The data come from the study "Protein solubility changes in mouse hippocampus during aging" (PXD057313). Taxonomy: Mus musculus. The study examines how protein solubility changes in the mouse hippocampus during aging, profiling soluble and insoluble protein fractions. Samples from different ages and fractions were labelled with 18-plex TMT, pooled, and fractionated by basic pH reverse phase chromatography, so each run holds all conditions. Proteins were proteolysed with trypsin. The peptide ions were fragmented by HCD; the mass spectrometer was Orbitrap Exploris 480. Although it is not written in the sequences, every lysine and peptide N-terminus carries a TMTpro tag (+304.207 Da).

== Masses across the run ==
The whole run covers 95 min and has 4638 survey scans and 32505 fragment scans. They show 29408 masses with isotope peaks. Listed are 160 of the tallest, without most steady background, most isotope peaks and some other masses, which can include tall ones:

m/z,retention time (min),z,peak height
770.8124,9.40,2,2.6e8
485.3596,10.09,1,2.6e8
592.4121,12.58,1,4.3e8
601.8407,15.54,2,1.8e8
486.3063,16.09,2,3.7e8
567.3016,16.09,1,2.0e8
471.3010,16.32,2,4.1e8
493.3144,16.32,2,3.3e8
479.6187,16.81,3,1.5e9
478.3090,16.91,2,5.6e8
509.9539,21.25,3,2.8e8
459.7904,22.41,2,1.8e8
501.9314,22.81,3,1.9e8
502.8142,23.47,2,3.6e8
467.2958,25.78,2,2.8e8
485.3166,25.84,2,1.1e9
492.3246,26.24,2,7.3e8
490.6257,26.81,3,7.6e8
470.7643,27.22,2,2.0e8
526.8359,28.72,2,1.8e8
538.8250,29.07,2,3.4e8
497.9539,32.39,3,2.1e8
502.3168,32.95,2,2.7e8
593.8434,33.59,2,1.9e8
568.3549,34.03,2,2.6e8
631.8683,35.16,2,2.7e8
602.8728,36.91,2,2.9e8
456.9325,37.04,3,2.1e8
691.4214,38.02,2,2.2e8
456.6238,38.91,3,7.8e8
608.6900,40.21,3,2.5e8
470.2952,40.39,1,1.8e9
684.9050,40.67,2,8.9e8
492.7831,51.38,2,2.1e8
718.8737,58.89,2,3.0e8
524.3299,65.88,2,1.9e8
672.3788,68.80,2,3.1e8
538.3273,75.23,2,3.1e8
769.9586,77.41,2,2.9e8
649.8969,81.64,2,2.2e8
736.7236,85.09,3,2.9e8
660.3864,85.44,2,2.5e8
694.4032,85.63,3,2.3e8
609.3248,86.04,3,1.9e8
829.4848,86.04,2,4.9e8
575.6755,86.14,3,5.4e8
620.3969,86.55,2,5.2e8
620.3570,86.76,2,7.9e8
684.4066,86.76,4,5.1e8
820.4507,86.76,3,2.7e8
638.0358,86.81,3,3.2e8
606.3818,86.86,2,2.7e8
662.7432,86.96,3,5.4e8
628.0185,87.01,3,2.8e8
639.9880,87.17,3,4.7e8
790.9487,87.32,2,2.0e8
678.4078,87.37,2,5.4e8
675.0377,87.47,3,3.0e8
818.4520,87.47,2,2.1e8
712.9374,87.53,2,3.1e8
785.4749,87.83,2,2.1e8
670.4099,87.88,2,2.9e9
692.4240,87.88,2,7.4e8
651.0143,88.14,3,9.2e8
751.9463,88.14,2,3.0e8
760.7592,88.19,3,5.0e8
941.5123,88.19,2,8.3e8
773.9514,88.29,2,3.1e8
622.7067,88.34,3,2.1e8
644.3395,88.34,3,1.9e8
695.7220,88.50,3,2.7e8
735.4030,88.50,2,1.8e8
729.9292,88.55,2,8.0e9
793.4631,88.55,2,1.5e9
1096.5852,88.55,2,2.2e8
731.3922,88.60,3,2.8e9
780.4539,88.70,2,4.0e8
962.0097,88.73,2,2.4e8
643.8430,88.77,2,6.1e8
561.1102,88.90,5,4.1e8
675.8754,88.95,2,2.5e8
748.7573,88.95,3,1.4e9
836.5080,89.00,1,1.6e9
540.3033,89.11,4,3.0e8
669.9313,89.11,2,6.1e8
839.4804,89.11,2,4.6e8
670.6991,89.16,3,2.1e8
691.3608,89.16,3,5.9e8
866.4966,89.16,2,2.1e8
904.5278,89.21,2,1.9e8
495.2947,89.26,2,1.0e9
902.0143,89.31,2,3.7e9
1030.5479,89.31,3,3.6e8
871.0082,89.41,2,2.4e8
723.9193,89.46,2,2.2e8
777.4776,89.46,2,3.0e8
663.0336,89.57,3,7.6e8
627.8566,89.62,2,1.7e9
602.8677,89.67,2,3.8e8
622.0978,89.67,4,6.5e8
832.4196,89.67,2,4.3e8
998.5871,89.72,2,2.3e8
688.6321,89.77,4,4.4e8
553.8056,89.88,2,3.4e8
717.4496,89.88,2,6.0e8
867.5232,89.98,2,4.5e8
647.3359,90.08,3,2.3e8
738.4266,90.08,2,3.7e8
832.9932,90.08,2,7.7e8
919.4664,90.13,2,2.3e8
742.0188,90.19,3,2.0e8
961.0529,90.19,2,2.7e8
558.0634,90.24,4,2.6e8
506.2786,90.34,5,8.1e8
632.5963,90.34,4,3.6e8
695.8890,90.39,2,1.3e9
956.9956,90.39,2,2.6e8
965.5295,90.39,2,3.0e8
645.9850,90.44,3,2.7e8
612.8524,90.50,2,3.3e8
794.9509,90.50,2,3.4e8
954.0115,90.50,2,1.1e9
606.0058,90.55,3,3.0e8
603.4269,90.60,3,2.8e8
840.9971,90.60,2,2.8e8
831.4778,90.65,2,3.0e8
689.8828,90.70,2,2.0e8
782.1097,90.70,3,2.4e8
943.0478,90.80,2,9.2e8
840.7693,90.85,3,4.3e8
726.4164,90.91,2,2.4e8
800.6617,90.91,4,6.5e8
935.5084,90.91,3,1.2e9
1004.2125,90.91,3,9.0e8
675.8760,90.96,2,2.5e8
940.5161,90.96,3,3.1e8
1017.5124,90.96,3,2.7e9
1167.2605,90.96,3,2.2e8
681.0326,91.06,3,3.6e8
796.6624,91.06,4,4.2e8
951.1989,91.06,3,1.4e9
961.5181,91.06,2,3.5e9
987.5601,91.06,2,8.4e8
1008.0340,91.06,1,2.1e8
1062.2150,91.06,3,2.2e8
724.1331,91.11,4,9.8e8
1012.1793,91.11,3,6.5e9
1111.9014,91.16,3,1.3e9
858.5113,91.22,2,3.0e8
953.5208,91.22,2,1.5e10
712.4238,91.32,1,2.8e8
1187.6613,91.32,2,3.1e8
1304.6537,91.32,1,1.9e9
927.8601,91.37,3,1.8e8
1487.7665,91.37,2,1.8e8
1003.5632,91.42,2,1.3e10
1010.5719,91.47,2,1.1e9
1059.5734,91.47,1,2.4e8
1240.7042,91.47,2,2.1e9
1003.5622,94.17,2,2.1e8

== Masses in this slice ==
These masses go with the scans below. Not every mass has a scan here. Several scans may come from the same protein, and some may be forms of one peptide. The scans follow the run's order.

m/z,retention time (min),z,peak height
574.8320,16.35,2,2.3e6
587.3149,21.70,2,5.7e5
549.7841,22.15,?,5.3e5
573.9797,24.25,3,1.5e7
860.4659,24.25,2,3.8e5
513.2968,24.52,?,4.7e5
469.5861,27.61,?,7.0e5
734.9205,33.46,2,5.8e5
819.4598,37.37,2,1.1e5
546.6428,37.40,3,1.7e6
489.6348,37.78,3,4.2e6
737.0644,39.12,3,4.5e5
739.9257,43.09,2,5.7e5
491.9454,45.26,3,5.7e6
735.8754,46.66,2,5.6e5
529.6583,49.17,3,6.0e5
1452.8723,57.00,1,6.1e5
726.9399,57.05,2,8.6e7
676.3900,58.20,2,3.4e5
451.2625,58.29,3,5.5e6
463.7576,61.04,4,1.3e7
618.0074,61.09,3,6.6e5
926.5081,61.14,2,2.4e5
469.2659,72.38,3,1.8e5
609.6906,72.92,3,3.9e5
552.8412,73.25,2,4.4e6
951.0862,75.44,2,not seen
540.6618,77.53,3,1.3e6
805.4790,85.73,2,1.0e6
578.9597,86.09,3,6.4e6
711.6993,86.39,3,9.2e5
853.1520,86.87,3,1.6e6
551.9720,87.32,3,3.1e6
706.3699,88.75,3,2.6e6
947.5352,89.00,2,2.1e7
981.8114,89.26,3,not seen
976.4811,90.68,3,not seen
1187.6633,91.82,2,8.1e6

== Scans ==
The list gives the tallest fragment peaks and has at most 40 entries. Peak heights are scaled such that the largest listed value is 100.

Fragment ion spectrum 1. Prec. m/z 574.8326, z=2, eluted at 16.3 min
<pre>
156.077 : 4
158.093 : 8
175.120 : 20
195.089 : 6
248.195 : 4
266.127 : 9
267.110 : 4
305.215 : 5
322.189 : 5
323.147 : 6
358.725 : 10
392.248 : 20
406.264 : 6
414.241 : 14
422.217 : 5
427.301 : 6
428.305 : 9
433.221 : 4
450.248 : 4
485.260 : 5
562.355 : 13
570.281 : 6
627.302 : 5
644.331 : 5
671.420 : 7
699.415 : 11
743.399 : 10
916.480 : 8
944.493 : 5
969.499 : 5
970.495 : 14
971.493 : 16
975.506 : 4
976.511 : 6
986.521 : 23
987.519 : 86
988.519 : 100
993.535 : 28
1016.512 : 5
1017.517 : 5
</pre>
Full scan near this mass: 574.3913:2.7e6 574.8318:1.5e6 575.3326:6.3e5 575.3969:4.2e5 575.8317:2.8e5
Leading candidate: TVGHQFR (99%)
From: Unconventional myosin-Va (Myo5a, Q99104)
Peak annotations:
158.093: y1-NH3
175.120: y1
305.215: whole tag
322.189: y2
323.147: int(GHQ)
406.264: b1
414.241: b5++
422.217: int(VGHQ)
433.221: y3-NH3
450.248: y3
562.355: b3
570.281: y4-NH3
627.302: y5-NH3
644.331: y5
671.420: a4
699.415: b4
743.399: y6

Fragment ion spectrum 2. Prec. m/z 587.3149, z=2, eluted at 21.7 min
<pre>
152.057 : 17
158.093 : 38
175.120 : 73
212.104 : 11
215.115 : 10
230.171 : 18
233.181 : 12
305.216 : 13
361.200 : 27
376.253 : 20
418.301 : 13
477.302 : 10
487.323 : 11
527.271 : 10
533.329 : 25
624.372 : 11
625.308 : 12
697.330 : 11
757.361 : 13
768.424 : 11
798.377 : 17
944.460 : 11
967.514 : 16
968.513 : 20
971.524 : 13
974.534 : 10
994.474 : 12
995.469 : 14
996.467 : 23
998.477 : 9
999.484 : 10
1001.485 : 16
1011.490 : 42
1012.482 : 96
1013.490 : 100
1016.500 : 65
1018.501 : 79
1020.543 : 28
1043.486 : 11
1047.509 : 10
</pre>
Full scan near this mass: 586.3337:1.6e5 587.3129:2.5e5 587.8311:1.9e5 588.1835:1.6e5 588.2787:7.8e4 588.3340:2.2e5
Leading candidate: ATFSGSSGR (99%)
From: Insulin receptor substrate 2 (Irs2, P81122)
Peak annotations:
158.093: y1-NH3
175.120: y1
215.115: y2-NH3
305.216: whole tag
376.253: b1
477.302: b2
624.372: b3
697.330: y7
768.424: b5
798.377: y8

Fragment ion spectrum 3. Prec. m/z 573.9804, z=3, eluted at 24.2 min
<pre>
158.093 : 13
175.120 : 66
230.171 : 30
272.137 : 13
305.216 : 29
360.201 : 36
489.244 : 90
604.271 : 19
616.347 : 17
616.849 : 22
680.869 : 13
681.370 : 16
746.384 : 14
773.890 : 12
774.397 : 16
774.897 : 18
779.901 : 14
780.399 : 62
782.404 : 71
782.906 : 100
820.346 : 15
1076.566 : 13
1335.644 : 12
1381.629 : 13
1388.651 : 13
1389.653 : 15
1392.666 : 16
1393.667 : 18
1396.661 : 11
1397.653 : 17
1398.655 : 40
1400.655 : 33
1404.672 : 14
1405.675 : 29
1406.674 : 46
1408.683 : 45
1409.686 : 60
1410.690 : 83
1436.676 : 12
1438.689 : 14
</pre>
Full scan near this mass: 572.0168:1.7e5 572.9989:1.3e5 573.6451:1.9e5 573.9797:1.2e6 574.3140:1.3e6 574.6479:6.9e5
Leading candidate: YKSEDEANR (99%)
From: Heat shock-related 70 kDa protein 2 (Hspa2, P17156)
Peak annotations:
158.093: y1-NH3
175.120: y1
272.137: y2-NH3
305.216: whole tag
360.201: y3
489.244: y4
604.271: y5
616.347: b5++
616.849: b5++ iso1
680.869: b6++
681.370: b6++ iso1
820.346: y7

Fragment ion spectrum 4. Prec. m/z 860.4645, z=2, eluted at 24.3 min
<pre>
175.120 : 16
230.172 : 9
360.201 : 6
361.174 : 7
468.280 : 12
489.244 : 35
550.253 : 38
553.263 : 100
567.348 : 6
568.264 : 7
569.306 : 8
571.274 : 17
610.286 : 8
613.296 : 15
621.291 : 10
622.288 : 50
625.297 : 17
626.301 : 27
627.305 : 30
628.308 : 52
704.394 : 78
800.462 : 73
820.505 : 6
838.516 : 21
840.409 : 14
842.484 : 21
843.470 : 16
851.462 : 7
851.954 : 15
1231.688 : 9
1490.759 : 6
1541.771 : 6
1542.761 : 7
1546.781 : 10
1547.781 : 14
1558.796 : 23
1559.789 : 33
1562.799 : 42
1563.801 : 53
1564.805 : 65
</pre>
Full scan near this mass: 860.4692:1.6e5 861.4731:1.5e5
The same neutral mass as scan 3, in a different charge state and at about the same time. Shared peaks include scan 3's y1, y3 and y4.
Leading candidate: YKSEDEANR (90%)
From: Heat shock-related 70 kDa protein 2 (Hspa2, P17156)
Peak annotations:
175.120: y1
360.201: y3
468.280: b1
489.244: y4
851.462: precursor-H2O++
851.954: precursor-NH3++
1231.688: b5

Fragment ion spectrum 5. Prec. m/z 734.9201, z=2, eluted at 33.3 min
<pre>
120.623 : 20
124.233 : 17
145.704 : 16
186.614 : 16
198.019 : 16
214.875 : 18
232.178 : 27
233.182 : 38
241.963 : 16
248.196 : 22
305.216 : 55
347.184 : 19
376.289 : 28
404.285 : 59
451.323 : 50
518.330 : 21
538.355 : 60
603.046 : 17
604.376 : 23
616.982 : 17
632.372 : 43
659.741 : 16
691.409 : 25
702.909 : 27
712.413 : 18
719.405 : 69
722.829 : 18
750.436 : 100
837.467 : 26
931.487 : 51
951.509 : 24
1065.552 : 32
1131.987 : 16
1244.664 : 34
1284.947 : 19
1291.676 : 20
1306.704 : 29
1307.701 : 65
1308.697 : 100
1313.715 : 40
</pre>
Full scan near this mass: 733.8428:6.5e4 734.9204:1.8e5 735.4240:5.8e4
Leading candidate: VNNSPDSK (99%)
From: Intraflagellar transport protein 140 homolog (Ift140, E9PY46)
Peak annotations:
305.216: whole tag
376.289: a1
404.285: b1
451.323: y1
518.330: b2
538.355: y2
604.376: a3
632.372: b3
691.409: a4
719.405: b4
750.436: y4
837.467: y5
931.487: b6
951.509: y6
1065.552: y7

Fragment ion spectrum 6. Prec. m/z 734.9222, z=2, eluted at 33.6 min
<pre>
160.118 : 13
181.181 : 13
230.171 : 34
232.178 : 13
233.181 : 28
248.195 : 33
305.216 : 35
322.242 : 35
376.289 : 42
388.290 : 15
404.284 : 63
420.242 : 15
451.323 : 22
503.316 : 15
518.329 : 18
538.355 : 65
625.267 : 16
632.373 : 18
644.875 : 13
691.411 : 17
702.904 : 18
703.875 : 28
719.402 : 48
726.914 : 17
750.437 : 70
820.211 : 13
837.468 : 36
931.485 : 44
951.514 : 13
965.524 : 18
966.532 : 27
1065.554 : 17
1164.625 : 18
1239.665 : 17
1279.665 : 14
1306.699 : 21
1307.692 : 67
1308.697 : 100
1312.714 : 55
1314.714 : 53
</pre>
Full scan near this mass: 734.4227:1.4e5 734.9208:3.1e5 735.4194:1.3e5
Same precursor as scan 5 and at about the same time. The peaks in common include scan 5's b4, b6, y1, y2, y4, y5, y6 and y7.
Leading candidate: VNNSPDSK (99%)
From: Intraflagellar transport protein 140 homolog (Ift140, E9PY46)
Peak annotations:
305.216: whole tag
376.289: a1
404.284: b1
451.323: y1
518.329: b2
538.355: y2
632.373: b3
691.411: a4
719.402: b4
750.437: y4
837.468: y5
931.485: b6
951.514: y6
1065.554: y7

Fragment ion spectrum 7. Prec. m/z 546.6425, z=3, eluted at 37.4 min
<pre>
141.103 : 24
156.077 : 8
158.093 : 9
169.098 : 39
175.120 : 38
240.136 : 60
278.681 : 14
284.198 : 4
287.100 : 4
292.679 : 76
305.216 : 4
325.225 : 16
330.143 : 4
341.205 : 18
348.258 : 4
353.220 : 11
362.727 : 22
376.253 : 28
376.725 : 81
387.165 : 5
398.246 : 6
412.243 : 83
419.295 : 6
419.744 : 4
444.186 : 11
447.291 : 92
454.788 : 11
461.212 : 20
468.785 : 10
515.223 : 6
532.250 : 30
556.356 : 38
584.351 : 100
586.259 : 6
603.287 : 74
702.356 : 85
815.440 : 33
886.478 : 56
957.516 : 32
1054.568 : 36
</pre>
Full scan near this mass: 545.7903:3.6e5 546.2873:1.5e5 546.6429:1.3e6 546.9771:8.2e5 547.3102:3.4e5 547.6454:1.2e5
Leading candidate: AAHPAAIVAAGGGDR (99%)
From: A-kinase anchoring protein 17A (Akap17a, A0AAA9WW07)
Peak annotations:
141.103: int(PA-CO)
158.093: y1-NH3
169.098: int(PA)
175.120: y1
240.136: int(PAA)
284.198: int(AIV)
287.100: int(GGGD)
292.679: b3++
305.216: whole tag
330.143: y3-NH3
341.205: b4++
348.258: a1
353.220: int(PAAI)
376.253: b1
376.725: b5++
387.165: y4-NH3
412.243: b6++
419.295: a2
444.186: y5-NH3
447.291: b2
461.212: y5
468.785: b7++
515.223: y6-NH3
532.250: y6
556.356: a3
584.351: b3
586.259: y7-NH3
603.287: y7
702.356: y8
815.440: y9
886.478: y10
957.516: y11
1054.568: y12

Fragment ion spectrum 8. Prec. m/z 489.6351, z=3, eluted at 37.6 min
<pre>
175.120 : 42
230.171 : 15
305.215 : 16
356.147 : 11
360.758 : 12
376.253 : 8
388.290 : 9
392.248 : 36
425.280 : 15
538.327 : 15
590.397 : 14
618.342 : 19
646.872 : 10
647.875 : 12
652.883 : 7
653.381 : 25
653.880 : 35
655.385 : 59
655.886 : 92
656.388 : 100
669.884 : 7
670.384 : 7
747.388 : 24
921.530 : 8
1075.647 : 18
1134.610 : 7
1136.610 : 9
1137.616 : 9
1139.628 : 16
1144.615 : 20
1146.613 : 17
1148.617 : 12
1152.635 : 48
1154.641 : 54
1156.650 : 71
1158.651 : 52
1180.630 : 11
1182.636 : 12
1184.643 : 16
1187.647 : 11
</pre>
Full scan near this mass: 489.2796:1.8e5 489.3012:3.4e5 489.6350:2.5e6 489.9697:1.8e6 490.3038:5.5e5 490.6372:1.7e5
Leading candidate: SPEEIKR (90%)
From: 3-mercaptopyruvate sulfurtransferase (Mpst, Q99J99)
Peak annotations:
175.120: y1
305.215: whole tag
360.758: y3++
392.248: b1
425.280: y4++
538.327: y6++
590.397: y2-NH3
618.342: b3
747.388: b4
1075.647: y6

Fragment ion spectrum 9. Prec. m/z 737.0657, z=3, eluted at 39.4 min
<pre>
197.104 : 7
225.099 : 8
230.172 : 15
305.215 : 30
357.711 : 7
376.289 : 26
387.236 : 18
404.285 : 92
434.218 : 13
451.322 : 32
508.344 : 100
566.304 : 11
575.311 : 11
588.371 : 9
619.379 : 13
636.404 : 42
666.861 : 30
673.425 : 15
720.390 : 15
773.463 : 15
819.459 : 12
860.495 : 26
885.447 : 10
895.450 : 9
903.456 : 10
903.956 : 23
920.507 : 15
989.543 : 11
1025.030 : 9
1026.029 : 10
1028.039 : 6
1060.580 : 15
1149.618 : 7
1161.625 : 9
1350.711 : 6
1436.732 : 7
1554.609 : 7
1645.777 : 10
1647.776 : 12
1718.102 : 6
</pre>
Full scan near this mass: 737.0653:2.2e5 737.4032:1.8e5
Leading candidate: VPSSGSTQTAESHQGK (99%)
From: Calcineurin-binding protein cabin-1 (Cabin1, G3X8Q1)
Peak annotations:
197.104: int(SH-CO)
225.099: int(SH)
305.215: whole tag
376.289: a1
387.236: y4++
404.285: b1
451.322: y1
508.344: y2
588.371: b3
619.379: y3-NH3
636.404: y3
773.463: y4
819.459: b6
860.495: y5
903.456: y15++
920.507: b7
989.543: y6
1060.580: y7
1149.618: b9
1161.625: y8
1436.732: b12

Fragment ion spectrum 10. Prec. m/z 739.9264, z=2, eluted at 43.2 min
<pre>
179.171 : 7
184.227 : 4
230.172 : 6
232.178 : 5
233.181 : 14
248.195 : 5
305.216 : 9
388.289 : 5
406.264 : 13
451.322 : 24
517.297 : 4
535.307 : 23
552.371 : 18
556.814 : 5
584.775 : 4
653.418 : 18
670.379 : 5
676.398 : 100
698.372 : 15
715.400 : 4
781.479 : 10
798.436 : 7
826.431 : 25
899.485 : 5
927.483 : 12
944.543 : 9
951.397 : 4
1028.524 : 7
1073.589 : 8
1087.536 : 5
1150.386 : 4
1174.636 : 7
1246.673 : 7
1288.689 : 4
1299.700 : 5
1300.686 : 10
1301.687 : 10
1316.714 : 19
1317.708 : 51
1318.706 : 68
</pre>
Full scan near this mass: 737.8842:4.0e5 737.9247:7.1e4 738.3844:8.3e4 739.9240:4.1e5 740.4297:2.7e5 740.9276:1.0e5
Leading candidate: TEYQTTK (99%)
From: Band 4.1-like protein 5 (Epb41l5, Q8BGS1)
Peak annotations:
305.216: whole tag
406.264: b1
451.322: y1
517.297: b2-H2O
535.307: b2
552.371: y2
653.418: y3
670.379: a3
698.372: b3
781.479: y4
798.436: a4
826.431: b4
899.485: a5
927.483: b5
944.543: y5
1028.524: b6
1073.589: y6

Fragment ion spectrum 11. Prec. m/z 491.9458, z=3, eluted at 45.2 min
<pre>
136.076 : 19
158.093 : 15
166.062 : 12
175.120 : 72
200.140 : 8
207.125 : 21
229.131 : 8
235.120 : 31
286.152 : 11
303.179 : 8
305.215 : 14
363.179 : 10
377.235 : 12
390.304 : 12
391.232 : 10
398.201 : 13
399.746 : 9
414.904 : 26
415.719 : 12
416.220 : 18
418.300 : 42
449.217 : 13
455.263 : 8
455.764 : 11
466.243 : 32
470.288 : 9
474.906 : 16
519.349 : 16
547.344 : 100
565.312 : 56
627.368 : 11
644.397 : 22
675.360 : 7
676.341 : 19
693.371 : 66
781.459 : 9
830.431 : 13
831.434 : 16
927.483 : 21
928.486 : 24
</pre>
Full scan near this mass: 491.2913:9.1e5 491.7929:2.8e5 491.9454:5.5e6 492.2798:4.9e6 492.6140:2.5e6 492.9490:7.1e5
Leading candidate: LEPHQVYGAR (99%)
From: Rho GTPase-activating protein 32 (Arhgap32, Q811P8)
Peak annotations:
136.076: imm(Y)
158.093: y1-NH3
175.120: y1
207.125: int(PH-CO)
229.131: y2-NH3
235.120: int(PH)
286.152: y3-NH3
303.179: y3
305.215: whole tag
363.179: int(PHQ)
390.304: a1
391.232: b4++
415.719: y7++
418.300: b1
449.217: y4-NH3
455.263: b5++
466.243: y4
519.349: a2
547.344: b2
565.312: y5
644.397: b3
676.341: y6-NH3
693.371: y6
781.459: b4
830.431: y7
927.483: y8
928.486: y8 iso1

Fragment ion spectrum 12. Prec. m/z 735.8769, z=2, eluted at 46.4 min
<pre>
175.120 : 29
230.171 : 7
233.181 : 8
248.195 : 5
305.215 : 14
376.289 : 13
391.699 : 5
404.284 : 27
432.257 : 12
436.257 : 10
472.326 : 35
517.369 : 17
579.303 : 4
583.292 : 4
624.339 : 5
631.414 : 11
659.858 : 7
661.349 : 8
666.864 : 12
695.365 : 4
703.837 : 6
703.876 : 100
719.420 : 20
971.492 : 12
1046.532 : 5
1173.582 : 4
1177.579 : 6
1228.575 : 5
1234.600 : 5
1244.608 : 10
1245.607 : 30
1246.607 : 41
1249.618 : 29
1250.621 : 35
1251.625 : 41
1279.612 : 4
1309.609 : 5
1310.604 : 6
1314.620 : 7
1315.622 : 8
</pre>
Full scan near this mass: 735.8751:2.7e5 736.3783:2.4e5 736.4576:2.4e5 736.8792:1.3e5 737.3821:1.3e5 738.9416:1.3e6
Leading candidate: MM[Oxidation]QAQEAVSR (85%); else M[Oxidation]MQAQEAVSR (5%)
From: Amyloid-beta A4 precursor protein-binding family A member 2 (Apba2, P98084) (or a close relative)
Peak annotations, taking the likeliest candidate:
175.120: y1
305.215: whole tag
432.257: y4
436.257: b1
583.292: b2
703.876: precursor-CH4SO++
971.492: y9-CH4SO
1046.532: b7-CH4SO
1279.612: b9-NH3

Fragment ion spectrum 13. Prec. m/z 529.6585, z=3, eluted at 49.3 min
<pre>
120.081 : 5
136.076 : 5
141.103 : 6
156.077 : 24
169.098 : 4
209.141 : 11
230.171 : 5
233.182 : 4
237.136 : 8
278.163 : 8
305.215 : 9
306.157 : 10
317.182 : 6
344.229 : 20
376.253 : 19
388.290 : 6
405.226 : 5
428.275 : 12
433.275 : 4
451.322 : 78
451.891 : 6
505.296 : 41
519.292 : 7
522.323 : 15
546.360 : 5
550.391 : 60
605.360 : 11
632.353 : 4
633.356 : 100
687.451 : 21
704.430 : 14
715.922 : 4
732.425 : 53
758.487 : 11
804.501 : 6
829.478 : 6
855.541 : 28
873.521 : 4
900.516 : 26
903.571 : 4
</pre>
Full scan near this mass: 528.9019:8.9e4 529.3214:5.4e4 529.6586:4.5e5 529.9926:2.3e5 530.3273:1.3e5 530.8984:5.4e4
Leading candidate: AEQVPAHVK (99%)
From: Threonylcarbamoyladenosine tRNA methylthiotransferase (Cdkal1, Q91WE6)
Peak annotations:
141.103: int(PA-CO)
169.098: int(PA)
209.141: int(HV-CO)
237.136: int(HV)
305.215: whole tag
306.157: int(PAH)
344.229: y3++
376.253: b1
405.226: int(VPAH)
428.275: y5++
451.322: y1
505.296: b2
519.292: b7++
550.391: y2
605.360: a3
633.356: b3
687.451: y3
704.430: a4
732.425: b4
758.487: y4
829.478: b5
855.541: y5
900.516: b6

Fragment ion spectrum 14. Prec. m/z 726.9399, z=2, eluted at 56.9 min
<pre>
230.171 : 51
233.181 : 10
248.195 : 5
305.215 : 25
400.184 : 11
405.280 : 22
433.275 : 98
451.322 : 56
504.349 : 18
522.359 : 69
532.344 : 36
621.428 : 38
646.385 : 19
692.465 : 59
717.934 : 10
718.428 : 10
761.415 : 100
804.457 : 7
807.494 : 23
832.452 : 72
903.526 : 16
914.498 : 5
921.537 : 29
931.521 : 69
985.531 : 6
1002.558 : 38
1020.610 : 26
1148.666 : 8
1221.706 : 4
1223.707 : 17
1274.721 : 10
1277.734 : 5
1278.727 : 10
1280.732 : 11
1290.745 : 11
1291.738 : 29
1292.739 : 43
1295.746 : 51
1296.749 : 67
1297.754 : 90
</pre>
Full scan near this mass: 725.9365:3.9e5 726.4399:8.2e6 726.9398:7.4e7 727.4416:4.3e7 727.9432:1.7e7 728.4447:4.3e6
Leading candidate: QVNDAVAK (99%)
From: Succinate-semialdehyde dehydrogenase, mitochondrial (Aldh5a1, Q8BWF0)
Peak annotations:
305.215: whole tag
400.184: int(VNDA)
405.280: a1
433.275: b1
451.322: y1
504.349: a2
522.359: y2
532.344: b2
621.428: y3
646.385: b3
692.465: y4
717.934: precursor-H2O++
718.428: precursor-NH3++
761.415: b4
804.457: a5
807.494: y5
832.452: b5
903.526: y6-H2O
914.498: b6-NH3
921.537: y6
931.521: b6
985.531: b7-NH3
1002.558: b7
1020.610: y7

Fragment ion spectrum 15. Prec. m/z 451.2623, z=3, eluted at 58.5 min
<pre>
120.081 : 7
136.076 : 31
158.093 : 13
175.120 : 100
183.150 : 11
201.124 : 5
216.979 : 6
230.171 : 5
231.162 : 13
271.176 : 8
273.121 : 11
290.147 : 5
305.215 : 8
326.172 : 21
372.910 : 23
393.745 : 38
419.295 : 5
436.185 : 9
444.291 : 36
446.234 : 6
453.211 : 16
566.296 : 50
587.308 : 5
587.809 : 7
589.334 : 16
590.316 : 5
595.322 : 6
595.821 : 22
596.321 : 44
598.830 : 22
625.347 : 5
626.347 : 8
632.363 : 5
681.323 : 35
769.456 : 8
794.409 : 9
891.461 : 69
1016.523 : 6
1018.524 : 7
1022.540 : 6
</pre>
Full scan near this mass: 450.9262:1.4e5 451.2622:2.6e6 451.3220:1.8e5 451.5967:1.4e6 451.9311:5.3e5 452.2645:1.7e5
Leading candidate: RPLDIYDR (99%)
From: YLP motif-containing protein 1 (Ylpm1, D3YWX2)
Peak annotations:
136.076: imm(Y)
158.093: y1-NH3
175.120: y1
231.162: b1++
271.176: b2-NH3++
273.121: y2-NH3
290.147: y2
305.215: whole tag
326.172: int(PLD)
393.745: b4++
436.185: y3-NH3
446.234: y7++
453.211: y3
566.296: y4
589.334: b7++
681.323: y5
769.456: b4-NH3
794.409: y6
891.461: y7

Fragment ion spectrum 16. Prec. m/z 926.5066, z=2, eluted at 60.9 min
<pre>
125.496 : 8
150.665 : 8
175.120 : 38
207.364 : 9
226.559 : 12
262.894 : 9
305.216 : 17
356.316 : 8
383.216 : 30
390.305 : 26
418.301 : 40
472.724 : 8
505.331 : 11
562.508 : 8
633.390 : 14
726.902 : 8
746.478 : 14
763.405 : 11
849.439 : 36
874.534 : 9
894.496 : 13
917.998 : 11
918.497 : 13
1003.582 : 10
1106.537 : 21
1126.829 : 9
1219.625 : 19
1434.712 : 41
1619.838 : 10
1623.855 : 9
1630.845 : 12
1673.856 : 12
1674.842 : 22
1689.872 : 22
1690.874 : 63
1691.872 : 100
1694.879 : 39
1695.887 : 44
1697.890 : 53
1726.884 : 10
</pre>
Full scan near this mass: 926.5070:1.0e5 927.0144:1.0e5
Leading candidate: LSQLQESHLEAHR (99%)
From: Epidermal growth factor receptor substrate 15-like 1 (Eps15l1, Q60902)
Peak annotations:
175.120: y1
305.216: whole tag
383.216: y3
390.305: a1
418.301: b1
505.331: b2
633.390: b3
746.478: b4
849.439: y7
874.534: b5
917.998: precursor-NH3++
918.497: precursor-NH3++ iso1
1003.582: b6
1106.537: y9
1219.625: y10
1434.712: y12

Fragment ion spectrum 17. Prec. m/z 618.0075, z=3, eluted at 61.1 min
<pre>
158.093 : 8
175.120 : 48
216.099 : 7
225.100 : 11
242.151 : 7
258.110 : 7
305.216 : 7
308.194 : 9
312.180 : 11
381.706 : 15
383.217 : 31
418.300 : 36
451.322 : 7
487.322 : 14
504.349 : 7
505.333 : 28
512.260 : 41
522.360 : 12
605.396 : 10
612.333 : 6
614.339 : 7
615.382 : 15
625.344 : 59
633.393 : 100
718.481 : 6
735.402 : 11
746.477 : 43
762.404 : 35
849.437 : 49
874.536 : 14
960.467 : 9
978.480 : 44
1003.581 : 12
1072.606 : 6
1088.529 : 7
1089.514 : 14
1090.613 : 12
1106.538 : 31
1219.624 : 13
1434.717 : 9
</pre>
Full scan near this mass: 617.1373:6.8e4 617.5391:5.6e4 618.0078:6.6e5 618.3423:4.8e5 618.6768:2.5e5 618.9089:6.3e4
The same neutral mass as scan 16, in a different charge state and at about the same time. The peaks in common include that scan's b5, b6, y1, y3, y7, y9, y10 and y12.
Leading candidate: LSQLQESHLEAHR (99%)
From: Epidermal growth factor receptor substrate 15-like 1 (Eps15l1, Q60902)
Peak annotations:
158.093: y1-NH3
175.120: y1
216.099: int(SQ)
225.100: int(SH)
242.151: int(QL)
258.110: int(QE)
305.216: whole tag
312.180: y2
381.706: y6++
383.217: y3
418.300: b1
487.322: b2-H2O
505.333: b2
512.260: y4
605.396: a3
612.333: precursor-NH3+++
614.339: b8++
615.382: b3-H2O
625.344: y5
633.393: b3
718.481: a4
735.402: b10++
746.477: b4
762.404: y6
849.437: y7
874.536: b5
960.467: y8-H2O
978.480: y8
1003.581: b6
1072.606: b7-H2O
1088.529: y9-H2O
1089.514: y9-NH3
1090.613: b7
1106.538: y9
1219.624: y10
1434.717: y12

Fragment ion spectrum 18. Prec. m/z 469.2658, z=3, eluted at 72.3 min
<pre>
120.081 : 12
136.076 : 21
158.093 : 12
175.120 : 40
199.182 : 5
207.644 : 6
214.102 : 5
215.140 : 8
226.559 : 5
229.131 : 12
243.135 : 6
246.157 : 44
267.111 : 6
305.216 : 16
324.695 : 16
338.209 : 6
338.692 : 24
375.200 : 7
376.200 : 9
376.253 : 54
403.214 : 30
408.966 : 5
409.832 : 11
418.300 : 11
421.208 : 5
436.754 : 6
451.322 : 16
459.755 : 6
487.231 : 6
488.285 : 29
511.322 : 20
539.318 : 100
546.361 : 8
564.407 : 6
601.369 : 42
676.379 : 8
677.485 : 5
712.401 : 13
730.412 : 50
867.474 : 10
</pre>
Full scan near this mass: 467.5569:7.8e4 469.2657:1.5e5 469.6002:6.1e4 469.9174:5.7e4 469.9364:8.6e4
Leading candidate: AYHELLEAR (99%)
From: Calcineurin-binding protein cabin-1 (Cabin1, G3X8Q1)
Peak annotations:
136.076: imm(Y)
158.093: y1-NH3
175.120: y1
215.140: int(EL-CO)
229.131: y2-NH3
243.135: int(EL)
246.157: y2
267.111: int(HE)
305.216: whole tag
338.692: b3++
375.200: y3
376.253: b1
403.214: b4++
459.755: b5++
488.285: y4
511.322: a2
539.318: b2
601.369: y5
676.379: b3
712.401: y6-H2O
730.412: y6
867.474: y7

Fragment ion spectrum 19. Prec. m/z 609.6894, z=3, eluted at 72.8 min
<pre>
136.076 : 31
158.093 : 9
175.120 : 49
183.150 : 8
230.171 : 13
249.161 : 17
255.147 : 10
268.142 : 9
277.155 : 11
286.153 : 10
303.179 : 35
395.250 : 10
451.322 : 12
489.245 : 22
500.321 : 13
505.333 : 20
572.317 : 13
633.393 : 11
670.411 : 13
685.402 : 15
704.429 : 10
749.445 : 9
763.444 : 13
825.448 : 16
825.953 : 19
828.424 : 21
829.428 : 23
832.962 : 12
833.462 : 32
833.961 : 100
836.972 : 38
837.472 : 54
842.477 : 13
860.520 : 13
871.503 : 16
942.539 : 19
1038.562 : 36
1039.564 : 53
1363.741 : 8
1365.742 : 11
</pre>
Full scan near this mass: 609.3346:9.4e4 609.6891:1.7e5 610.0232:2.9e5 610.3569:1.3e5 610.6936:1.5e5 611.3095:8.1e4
Leading candidate: SIQRPLPLEGEQR (99%)
From: NEDD4-binding protein 2-like 2 (N4bp2l2, Q8JZS6)
Peak annotations:
158.093: y1-NH3
175.120: y1
286.153: y2-NH3
303.179: y2
395.250: b4++
489.245: y4
500.321: b6++
505.333: b2
633.393: b3
828.424: y7
1038.562: y9

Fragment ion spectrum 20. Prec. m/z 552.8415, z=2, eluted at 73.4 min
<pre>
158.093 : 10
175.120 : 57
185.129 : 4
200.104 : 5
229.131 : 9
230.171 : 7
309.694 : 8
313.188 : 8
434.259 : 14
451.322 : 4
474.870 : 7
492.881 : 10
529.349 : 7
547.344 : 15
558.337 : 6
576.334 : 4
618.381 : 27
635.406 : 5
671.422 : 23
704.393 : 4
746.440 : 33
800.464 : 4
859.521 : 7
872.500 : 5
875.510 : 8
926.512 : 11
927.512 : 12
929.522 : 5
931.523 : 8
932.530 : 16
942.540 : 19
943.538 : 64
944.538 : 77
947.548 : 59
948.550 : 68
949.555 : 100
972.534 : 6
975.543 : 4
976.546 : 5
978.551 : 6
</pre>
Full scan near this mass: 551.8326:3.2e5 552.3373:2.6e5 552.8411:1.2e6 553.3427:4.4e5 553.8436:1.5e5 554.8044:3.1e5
Leading candidate: ELAQLAR (50%); else EIAQLAR (50%)
From: Spastin (Spast, Q9QYY8) (or a close relative)
Peak annotations, taking the likeliest candidate:
158.093: y1-NH3
175.120: y1
229.131: y2-NH3
313.188: int(LAQ)
434.259: b1
547.344: b2
558.337: y5
618.381: b3
671.422: y6
746.440: b4
859.521: b5

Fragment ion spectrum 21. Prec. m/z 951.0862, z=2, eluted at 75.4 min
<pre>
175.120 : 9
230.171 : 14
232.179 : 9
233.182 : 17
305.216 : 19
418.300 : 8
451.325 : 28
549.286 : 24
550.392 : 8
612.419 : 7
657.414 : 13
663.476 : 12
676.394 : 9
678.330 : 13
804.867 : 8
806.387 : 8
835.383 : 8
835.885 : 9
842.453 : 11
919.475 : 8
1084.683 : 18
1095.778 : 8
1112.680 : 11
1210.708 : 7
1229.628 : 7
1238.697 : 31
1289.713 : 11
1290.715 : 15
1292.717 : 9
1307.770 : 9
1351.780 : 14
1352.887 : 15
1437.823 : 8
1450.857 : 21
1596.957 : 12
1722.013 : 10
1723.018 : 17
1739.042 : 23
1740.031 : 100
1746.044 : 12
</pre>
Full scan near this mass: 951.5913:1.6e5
Leading candidate: EDEQKLVK (95%)
From: Unconventional myosin-Va (Myo5a, Q99104)
Peak annotations:
305.216: whole tag
451.325: y1
549.286: b2
550.392: y2
612.419: y5++
663.476: y3
676.394: b6++
678.330: b3
806.387: b4
1095.778: y4
1210.708: a5
1238.697: b5
1351.780: b6
1352.887: y6
1450.857: b7

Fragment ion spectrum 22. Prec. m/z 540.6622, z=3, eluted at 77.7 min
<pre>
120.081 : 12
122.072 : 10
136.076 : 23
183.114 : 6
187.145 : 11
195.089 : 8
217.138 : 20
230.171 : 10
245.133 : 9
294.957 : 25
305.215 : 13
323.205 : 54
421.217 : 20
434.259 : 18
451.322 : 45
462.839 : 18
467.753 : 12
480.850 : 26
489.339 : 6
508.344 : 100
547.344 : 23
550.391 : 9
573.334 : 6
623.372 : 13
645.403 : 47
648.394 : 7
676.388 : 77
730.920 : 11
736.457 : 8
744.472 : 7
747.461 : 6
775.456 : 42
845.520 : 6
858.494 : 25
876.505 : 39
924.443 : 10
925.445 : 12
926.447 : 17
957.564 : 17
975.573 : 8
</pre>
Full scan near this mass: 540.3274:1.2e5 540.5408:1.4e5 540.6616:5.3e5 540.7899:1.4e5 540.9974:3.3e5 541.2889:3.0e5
Leading candidate: EIEVTVHGK (99%)
From: Dystrophin (Dmd, P11531)
Peak annotations:
195.089: int(HG)
305.215: whole tag
323.205: y3++
434.259: b1
451.322: y1
508.344: y2
547.344: b2
645.403: y3
648.394: a3
676.388: b3
744.472: y4
747.461: a4
775.456: b4
845.520: y5
858.494: b5-H2O
876.505: b5
957.564: b6-H2O
975.573: b6

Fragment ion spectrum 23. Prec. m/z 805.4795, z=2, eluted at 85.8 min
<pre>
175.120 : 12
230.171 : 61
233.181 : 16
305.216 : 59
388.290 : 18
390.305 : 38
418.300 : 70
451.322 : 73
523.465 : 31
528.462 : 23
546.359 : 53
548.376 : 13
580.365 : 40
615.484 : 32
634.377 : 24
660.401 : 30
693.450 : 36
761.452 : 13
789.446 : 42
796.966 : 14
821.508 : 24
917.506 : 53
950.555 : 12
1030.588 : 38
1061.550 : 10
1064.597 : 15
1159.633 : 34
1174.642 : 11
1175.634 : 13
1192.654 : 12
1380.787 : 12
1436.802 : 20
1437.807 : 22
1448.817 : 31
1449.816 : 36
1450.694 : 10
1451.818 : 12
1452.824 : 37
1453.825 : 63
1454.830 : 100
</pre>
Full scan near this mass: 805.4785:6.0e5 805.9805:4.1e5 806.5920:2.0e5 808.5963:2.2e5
Leading candidate: LQNEQLEK (99%)
From: Nucleoprotein TPR (Tpr, F6ZDS4)
Peak annotations:
305.216: whole tag
390.305: a1
418.300: b1
451.322: y1
546.359: b2
580.365: y2
660.401: b3
693.450: y3
761.452: a4
789.446: b4
796.966: precursor-NH3++
821.508: y4
917.506: b5
950.555: y5
1030.588: b6
1064.597: y6
1159.633: b7
1174.642: y7-H2O
1175.634: y7-NH3
1192.654: y7

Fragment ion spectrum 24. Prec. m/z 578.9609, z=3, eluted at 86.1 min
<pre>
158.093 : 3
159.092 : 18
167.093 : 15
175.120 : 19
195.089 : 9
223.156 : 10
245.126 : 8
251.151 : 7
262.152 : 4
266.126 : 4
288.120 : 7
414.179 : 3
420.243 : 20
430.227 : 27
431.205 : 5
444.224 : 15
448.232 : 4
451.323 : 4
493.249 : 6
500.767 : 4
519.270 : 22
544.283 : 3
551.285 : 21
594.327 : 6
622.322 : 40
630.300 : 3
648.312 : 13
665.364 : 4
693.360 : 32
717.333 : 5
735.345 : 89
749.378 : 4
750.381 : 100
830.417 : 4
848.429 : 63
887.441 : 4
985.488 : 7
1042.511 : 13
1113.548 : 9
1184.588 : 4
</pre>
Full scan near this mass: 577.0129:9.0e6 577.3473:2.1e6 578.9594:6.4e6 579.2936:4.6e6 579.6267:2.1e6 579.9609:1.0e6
Leading candidate: DMAAGHLSEAWSR (99%)
From: E3 ubiquitin-protein ligase MYCBP2 (Mycbp2, Q7TPH6)
Peak annotations:
158.093: y1-NH3
159.092: imm(W)
167.093: int(GH-CO)
175.120: y1
195.089: int(GH)
223.156: int(HL-CO)
245.126: y2-NH3
251.151: int(HL)
262.152: y2
266.126: int(AGH)
288.120: int(SEA)
420.243: b1
430.227: y3-H2O
431.205: y3-NH3
444.224: b6++
448.232: y3
493.249: y8++
500.767: b7++
519.270: y4
544.283: b8++
551.285: b2
594.327: a3
622.322: b3
630.300: y5-H2O
648.312: y5
665.364: a4
693.360: b4
717.333: y6-H2O
735.345: y6
750.381: b5
830.417: y7-H2O
848.429: y7
887.441: b6
985.488: y8
1042.511: y9
1113.548: y10
1184.588: y11

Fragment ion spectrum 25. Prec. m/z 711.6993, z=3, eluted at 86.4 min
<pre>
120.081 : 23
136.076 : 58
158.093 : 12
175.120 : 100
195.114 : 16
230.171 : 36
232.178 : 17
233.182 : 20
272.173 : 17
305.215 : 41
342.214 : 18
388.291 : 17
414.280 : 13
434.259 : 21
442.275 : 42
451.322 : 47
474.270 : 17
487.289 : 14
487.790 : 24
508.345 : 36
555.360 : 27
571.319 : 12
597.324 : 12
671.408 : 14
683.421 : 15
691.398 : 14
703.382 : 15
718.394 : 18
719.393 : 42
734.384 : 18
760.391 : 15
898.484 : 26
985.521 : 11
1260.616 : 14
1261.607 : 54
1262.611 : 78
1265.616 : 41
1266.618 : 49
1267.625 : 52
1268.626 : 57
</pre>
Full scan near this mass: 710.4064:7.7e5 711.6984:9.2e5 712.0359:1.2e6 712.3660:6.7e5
Leading candidate: HLQQGSESPM[Oxidation]MIGELR (75%); else HLQQGSESPMM[Oxidation]IGELR (10%)
From: Ubiquitin carboxyl-terminal hydrolase 24 (Usp24, B1AY13)
Peak annotations, taking the likeliest candidate:
158.093: y1-NH3
175.120: y1
305.215: whole tag
342.214: b3++
414.280: a1
442.275: b1
474.270: y4
555.360: b2
683.421: b3
718.394: y6
898.484: y8-CH4SO
985.521: y9-CH4SO

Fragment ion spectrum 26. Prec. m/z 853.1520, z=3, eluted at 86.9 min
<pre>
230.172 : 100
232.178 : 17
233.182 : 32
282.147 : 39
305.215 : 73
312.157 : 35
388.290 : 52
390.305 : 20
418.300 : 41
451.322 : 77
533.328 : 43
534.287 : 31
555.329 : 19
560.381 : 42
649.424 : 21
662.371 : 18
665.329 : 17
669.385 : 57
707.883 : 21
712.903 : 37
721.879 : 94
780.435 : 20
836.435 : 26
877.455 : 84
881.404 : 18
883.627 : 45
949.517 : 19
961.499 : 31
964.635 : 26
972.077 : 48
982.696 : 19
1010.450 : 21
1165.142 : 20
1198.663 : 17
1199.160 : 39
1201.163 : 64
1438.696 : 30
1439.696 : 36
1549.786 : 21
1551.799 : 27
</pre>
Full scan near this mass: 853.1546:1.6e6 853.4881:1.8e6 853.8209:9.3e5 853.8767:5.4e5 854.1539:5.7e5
Leading candidate: IDESSLTGESDHVKK (99%)
From: Plasma membrane calcium-transporting ATPase 1 (Atp2b1, G5E829) (or a close relative)
Peak annotations:
305.215: whole tag
390.305: a1
418.300: b1
451.322: y1
533.328: b2
560.381: y4++
662.371: b3
836.435: b5
883.627: y2
949.517: b6
982.696: y3
1438.696: b11
1439.696: b11 iso1

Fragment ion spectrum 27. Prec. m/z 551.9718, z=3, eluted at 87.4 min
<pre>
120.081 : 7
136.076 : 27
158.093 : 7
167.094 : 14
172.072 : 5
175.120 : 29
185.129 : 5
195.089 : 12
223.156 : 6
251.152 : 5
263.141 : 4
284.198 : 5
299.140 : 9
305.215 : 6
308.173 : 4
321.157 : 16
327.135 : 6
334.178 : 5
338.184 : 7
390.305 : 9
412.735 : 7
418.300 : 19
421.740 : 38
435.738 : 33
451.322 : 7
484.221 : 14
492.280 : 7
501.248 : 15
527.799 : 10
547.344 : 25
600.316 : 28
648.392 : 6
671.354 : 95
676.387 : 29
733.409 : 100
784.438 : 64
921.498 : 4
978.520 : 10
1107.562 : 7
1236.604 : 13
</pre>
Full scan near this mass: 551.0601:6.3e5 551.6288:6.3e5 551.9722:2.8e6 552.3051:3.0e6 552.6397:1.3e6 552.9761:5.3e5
Leading candidate: IEEGHLAVYYR (99%)
From: Erlin-1 (Erlin1, Q91X78)
Peak annotations:
136.076: imm(Y)
158.093: y1-NH3
167.094: int(GH-CO)
175.120: y1
185.129: int(LA)
195.089: int(GH)
223.156: int(HL-CO)
251.152: int(HL)
263.141: int(VY)
284.198: int(LAV)
299.140: int(YY-CO)
305.215: whole tag
308.173: int(GHL)
321.157: y2-NH3
327.135: int(YY)
334.178: int(AVY)
338.184: y2
390.305: a1
418.300: b1
435.738: b5++
484.221: y3-NH3
492.280: b6++
501.248: y3
527.799: b7++
547.344: b2
600.316: y4
648.392: a3
671.354: y5
676.387: b3
733.409: b4
784.438: y6
921.498: y7
978.520: y8
1107.562: y9
1236.604: y10

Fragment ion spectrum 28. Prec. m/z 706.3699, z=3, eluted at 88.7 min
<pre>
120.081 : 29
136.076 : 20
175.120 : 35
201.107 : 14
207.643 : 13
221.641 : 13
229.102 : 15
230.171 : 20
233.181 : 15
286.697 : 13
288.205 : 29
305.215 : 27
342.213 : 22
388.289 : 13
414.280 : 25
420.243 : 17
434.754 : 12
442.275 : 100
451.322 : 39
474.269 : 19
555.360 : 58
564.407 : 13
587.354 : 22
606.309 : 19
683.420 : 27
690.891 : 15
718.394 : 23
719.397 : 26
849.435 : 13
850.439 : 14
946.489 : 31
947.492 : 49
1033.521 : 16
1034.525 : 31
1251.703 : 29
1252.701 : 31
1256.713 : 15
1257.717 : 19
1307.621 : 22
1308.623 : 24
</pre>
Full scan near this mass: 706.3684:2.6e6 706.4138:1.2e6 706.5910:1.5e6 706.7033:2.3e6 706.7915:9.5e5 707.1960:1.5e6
Leading candidate: HLQQGSESPMMIGELR (99%)
From: Ubiquitin carboxyl-terminal hydrolase 24 (Usp24, B1AY13)
Peak annotations:
175.120: y1
201.107: int(PM-CO)
221.641: b1++
229.102: int(PM)
288.205: y2
305.215: whole tag
342.213: b3++
414.280: a1
434.754: b5++
442.275: b1
474.269: y4
555.360: b2
587.354: y5
683.420: b3
718.394: y6
849.435: y7
850.439: y7 iso1
946.489: y8
1033.521: y9

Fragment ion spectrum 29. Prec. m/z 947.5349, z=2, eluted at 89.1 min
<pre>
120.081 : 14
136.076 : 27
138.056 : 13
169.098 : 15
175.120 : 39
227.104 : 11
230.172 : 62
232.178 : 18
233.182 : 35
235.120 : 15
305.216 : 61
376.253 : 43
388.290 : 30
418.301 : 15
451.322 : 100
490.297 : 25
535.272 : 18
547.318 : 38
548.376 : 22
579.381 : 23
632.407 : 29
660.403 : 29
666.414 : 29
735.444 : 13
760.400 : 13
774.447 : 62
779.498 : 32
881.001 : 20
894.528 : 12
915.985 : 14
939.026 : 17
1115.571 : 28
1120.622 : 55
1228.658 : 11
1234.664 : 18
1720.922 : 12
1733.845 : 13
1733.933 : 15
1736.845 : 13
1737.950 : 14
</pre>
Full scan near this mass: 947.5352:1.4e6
Leading candidate: ANGINPEDLSQK (99%)
From: Amyloid-beta A4 precursor protein-binding family A member 2 (Apba2, P98084) (or a close relative)
Peak annotations:
227.104: int(PE)
305.216: whole tag
376.253: b1
451.322: y1
490.297: b2
547.318: b3
579.381: y2
632.407: a4
660.403: b4
666.414: y3
774.447: b5
779.498: y4
894.528: y5
939.026: precursor-NH3++
1115.571: b8
1120.622: y7
1228.658: b9
1234.664: y8

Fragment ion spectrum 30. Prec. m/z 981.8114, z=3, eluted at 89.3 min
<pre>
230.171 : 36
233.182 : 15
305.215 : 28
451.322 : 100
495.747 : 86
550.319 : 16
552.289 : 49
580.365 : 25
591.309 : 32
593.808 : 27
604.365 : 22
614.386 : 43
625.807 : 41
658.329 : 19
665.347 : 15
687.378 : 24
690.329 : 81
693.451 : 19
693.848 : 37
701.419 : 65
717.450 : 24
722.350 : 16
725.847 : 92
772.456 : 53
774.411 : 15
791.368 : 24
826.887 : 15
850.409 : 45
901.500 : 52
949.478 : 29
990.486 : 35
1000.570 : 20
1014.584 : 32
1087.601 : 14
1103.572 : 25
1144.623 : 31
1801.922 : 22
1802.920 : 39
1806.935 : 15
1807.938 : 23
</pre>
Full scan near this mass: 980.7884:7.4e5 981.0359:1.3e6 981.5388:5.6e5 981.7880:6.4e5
Leading candidate: ASSHSTDLM[Oxidation]EAMAM[Oxidation]GSVEASYK (99%)
From: Isoform M1 of Pyruvate kinase PKM (Pkm, P52480-2)
Peak annotations:
305.215: whole tag
451.322: y1
495.747: b7++
550.319: b3
552.289: b8++
614.386: y2
625.807: b9++
687.378: b4
690.329: b10++
701.419: y3
725.847: b11++
772.456: y4
774.411: b5
791.368: b12++
826.887: b13++
901.500: y5
990.486: b7
1000.570: y6
1087.601: y7
1103.572: b8
1144.623: y8

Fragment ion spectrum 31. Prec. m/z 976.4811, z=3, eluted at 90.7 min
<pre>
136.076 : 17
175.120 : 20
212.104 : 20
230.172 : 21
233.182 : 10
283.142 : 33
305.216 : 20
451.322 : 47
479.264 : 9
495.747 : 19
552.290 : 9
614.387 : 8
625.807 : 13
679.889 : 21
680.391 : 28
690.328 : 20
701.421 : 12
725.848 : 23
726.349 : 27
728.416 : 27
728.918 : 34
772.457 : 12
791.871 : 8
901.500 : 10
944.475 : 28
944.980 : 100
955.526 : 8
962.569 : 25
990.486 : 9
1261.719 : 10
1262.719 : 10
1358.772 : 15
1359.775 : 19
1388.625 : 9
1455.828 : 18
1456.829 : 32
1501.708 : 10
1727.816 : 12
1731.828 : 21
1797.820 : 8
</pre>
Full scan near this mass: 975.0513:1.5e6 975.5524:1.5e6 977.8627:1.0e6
Relative to scan 30, the neutral mass is about 15.99 Da lighter. Shared peaks include scan 30's b9++, b10++, b11++, y1, y2, y3, y4 and y5.
Leading candidate: ASSHSTDLM[Oxidation]EAMAMGSVEASYK (90%)
From: Isoform M1 of Pyruvate kinase PKM (Pkm, P52480-2)
Peak annotations:
136.076: imm(Y)
305.216: whole tag
451.322: y1
495.747: b7++
552.290: b8++
614.387: y2
625.807: b9++
690.328: b10++
701.421: y3
725.848: b11++
726.349: b11++ iso1
772.457: y4
901.500: y5
990.486: b7

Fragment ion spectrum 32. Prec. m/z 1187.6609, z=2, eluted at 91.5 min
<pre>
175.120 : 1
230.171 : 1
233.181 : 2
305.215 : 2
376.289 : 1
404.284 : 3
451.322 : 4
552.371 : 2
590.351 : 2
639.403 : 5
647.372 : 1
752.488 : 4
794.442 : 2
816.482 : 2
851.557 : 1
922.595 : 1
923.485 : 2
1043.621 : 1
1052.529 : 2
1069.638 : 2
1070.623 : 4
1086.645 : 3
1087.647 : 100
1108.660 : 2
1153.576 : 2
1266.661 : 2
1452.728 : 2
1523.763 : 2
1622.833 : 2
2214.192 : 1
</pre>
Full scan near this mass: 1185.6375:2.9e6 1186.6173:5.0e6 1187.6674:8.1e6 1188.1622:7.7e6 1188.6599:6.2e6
Leading candidate: VGEGFEETLGEAVISTK (65%); else VGEGFEETLGEAVLSTK (35%)
From: Alpha-internexin (Ina, P46660)
Peak annotations, taking the likeliest candidate:
305.215: whole tag
376.289: a1
404.284: b1
451.322: y1
552.371: y2
590.351: b3
639.403: y3
647.372: b4
752.488: y4
794.442: b5
851.557: y5
922.595: y6
923.485: b6
1052.529: b7
1108.660: y8
1153.576: b8
1266.661: b9
1452.728: b11
1523.763: b12
1622.833: b13

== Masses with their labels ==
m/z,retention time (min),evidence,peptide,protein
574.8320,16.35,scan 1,TVGHQFR,Myo5a
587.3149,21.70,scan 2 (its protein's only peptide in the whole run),ATFSGSSGR,Irs2 (rests on one peptide)
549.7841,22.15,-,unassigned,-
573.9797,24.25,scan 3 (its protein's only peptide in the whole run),YKSEDEANR,Hspa2 (rests on one peptide)
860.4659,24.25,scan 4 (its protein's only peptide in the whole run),YKSEDEANR,Hspa2 (rests on one peptide)
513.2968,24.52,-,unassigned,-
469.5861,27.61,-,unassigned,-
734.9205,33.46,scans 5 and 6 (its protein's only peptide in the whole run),VNNSPDSK,Ift140 (rests on one peptide)
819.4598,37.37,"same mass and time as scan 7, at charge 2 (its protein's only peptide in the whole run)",AAHPAAIVAAGGGDR,Akap17a (rests on one peptide)
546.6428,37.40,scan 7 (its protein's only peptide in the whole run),AAHPAAIVAAGGGDR,Akap17a (rests on one peptide)
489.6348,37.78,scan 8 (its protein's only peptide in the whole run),SPEEIKR,Mpst (rests on one peptide)
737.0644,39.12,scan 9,VPSSGSTQTAESHQGK,Cabin1
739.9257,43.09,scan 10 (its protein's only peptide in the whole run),TEYQTTK,Epb41l5 (rests on one peptide)
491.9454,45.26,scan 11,LEPHQVYGAR,Arhgap32
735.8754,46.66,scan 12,MM[Oxidation]QAQEAVSR (site uncertain),Apba2 (or a close relative)
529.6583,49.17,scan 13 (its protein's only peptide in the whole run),AEQVPAHVK,Cdkal1 (rests on one peptide)
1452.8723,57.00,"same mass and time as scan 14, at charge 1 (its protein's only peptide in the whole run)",QVNDAVAK,Aldh5a1 (rests on one peptide)
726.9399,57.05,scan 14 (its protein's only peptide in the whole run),QVNDAVAK,Aldh5a1 (rests on one peptide)
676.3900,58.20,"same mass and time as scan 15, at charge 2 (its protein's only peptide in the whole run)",RPLDIYDR,Ylpm1 (rests on one peptide)
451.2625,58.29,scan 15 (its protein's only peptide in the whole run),RPLDIYDR,Ylpm1 (rests on one peptide)
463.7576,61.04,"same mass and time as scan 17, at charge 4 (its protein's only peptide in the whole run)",LSQLQESHLEAHR,Eps15l1 (rests on one peptide)
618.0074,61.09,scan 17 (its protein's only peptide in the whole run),LSQLQESHLEAHR,Eps15l1 (rests on one peptide)
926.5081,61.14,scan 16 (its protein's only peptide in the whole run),LSQLQESHLEAHR,Eps15l1 (rests on one peptide)
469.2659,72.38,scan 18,AYHELLEAR,Cabin1
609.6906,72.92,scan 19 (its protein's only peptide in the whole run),SIQRPLPLEGEQR,N4bp2l2 (rests on one peptide)
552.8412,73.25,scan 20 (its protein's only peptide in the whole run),ELAQLAR (I or L uncertain),Spast (or a close relative) (rests on one peptide)
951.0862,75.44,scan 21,EDEQKLVK,Myo5a
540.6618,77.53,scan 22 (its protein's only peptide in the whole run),EIEVTVHGK,Dmd (rests on one peptide)
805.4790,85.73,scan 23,LQNEQLEK,Tpr
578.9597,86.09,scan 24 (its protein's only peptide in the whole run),DMAAGHLSEAWSR,Mycbp2 (rests on one peptide)
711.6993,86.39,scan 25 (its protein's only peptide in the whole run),HLQQGSESPM[Oxidation]MIGELR (site uncertain),Usp24 (rests on one peptide)
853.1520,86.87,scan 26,IDESSLTGESDHVKK,Atp2b1 (or a close relative)
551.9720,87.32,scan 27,IEEGHLAVYYR,Erlin1
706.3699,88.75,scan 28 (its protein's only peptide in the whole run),HLQQGSESPMMIGELR,Usp24 (rests on one peptide)
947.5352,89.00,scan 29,ANGINPEDLSQK,Apba2 (or a close relative)
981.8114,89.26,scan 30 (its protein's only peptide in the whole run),ASSHSTDLM[Oxidation]EAMAM[Oxidation]GSVEASYK,Pkm (rests on one peptide)
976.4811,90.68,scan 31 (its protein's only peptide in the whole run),ASSHSTDLM[Oxidation]EAMAMGSVEASYK,Pkm (rests on one peptide)
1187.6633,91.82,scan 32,VGEGFEETLGEAVISTK (I or L uncertain),Ina

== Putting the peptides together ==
- Scans 1 and 21: 2 peptides of Unconventional myosin-Va (Myo5a, Q99104). These scans cover residues 634-640 and 1480-1487 of its 1853 residues.
- Scans 9 and 18: 2 peptides of Calcineurin-binding protein cabin-1 (Cabin1, G3X8Q1). These scans cover residues 58-66 and 2070-2085 of its 2187 residues.
- Scans 12 and 29: 2 peptides of Amyloid-beta A4 precursor protein-binding family A member 2 (Apba2, P98084). These scans cover residues 395-404 and 531-542 of its 750 residues. Each could also come from a close relative.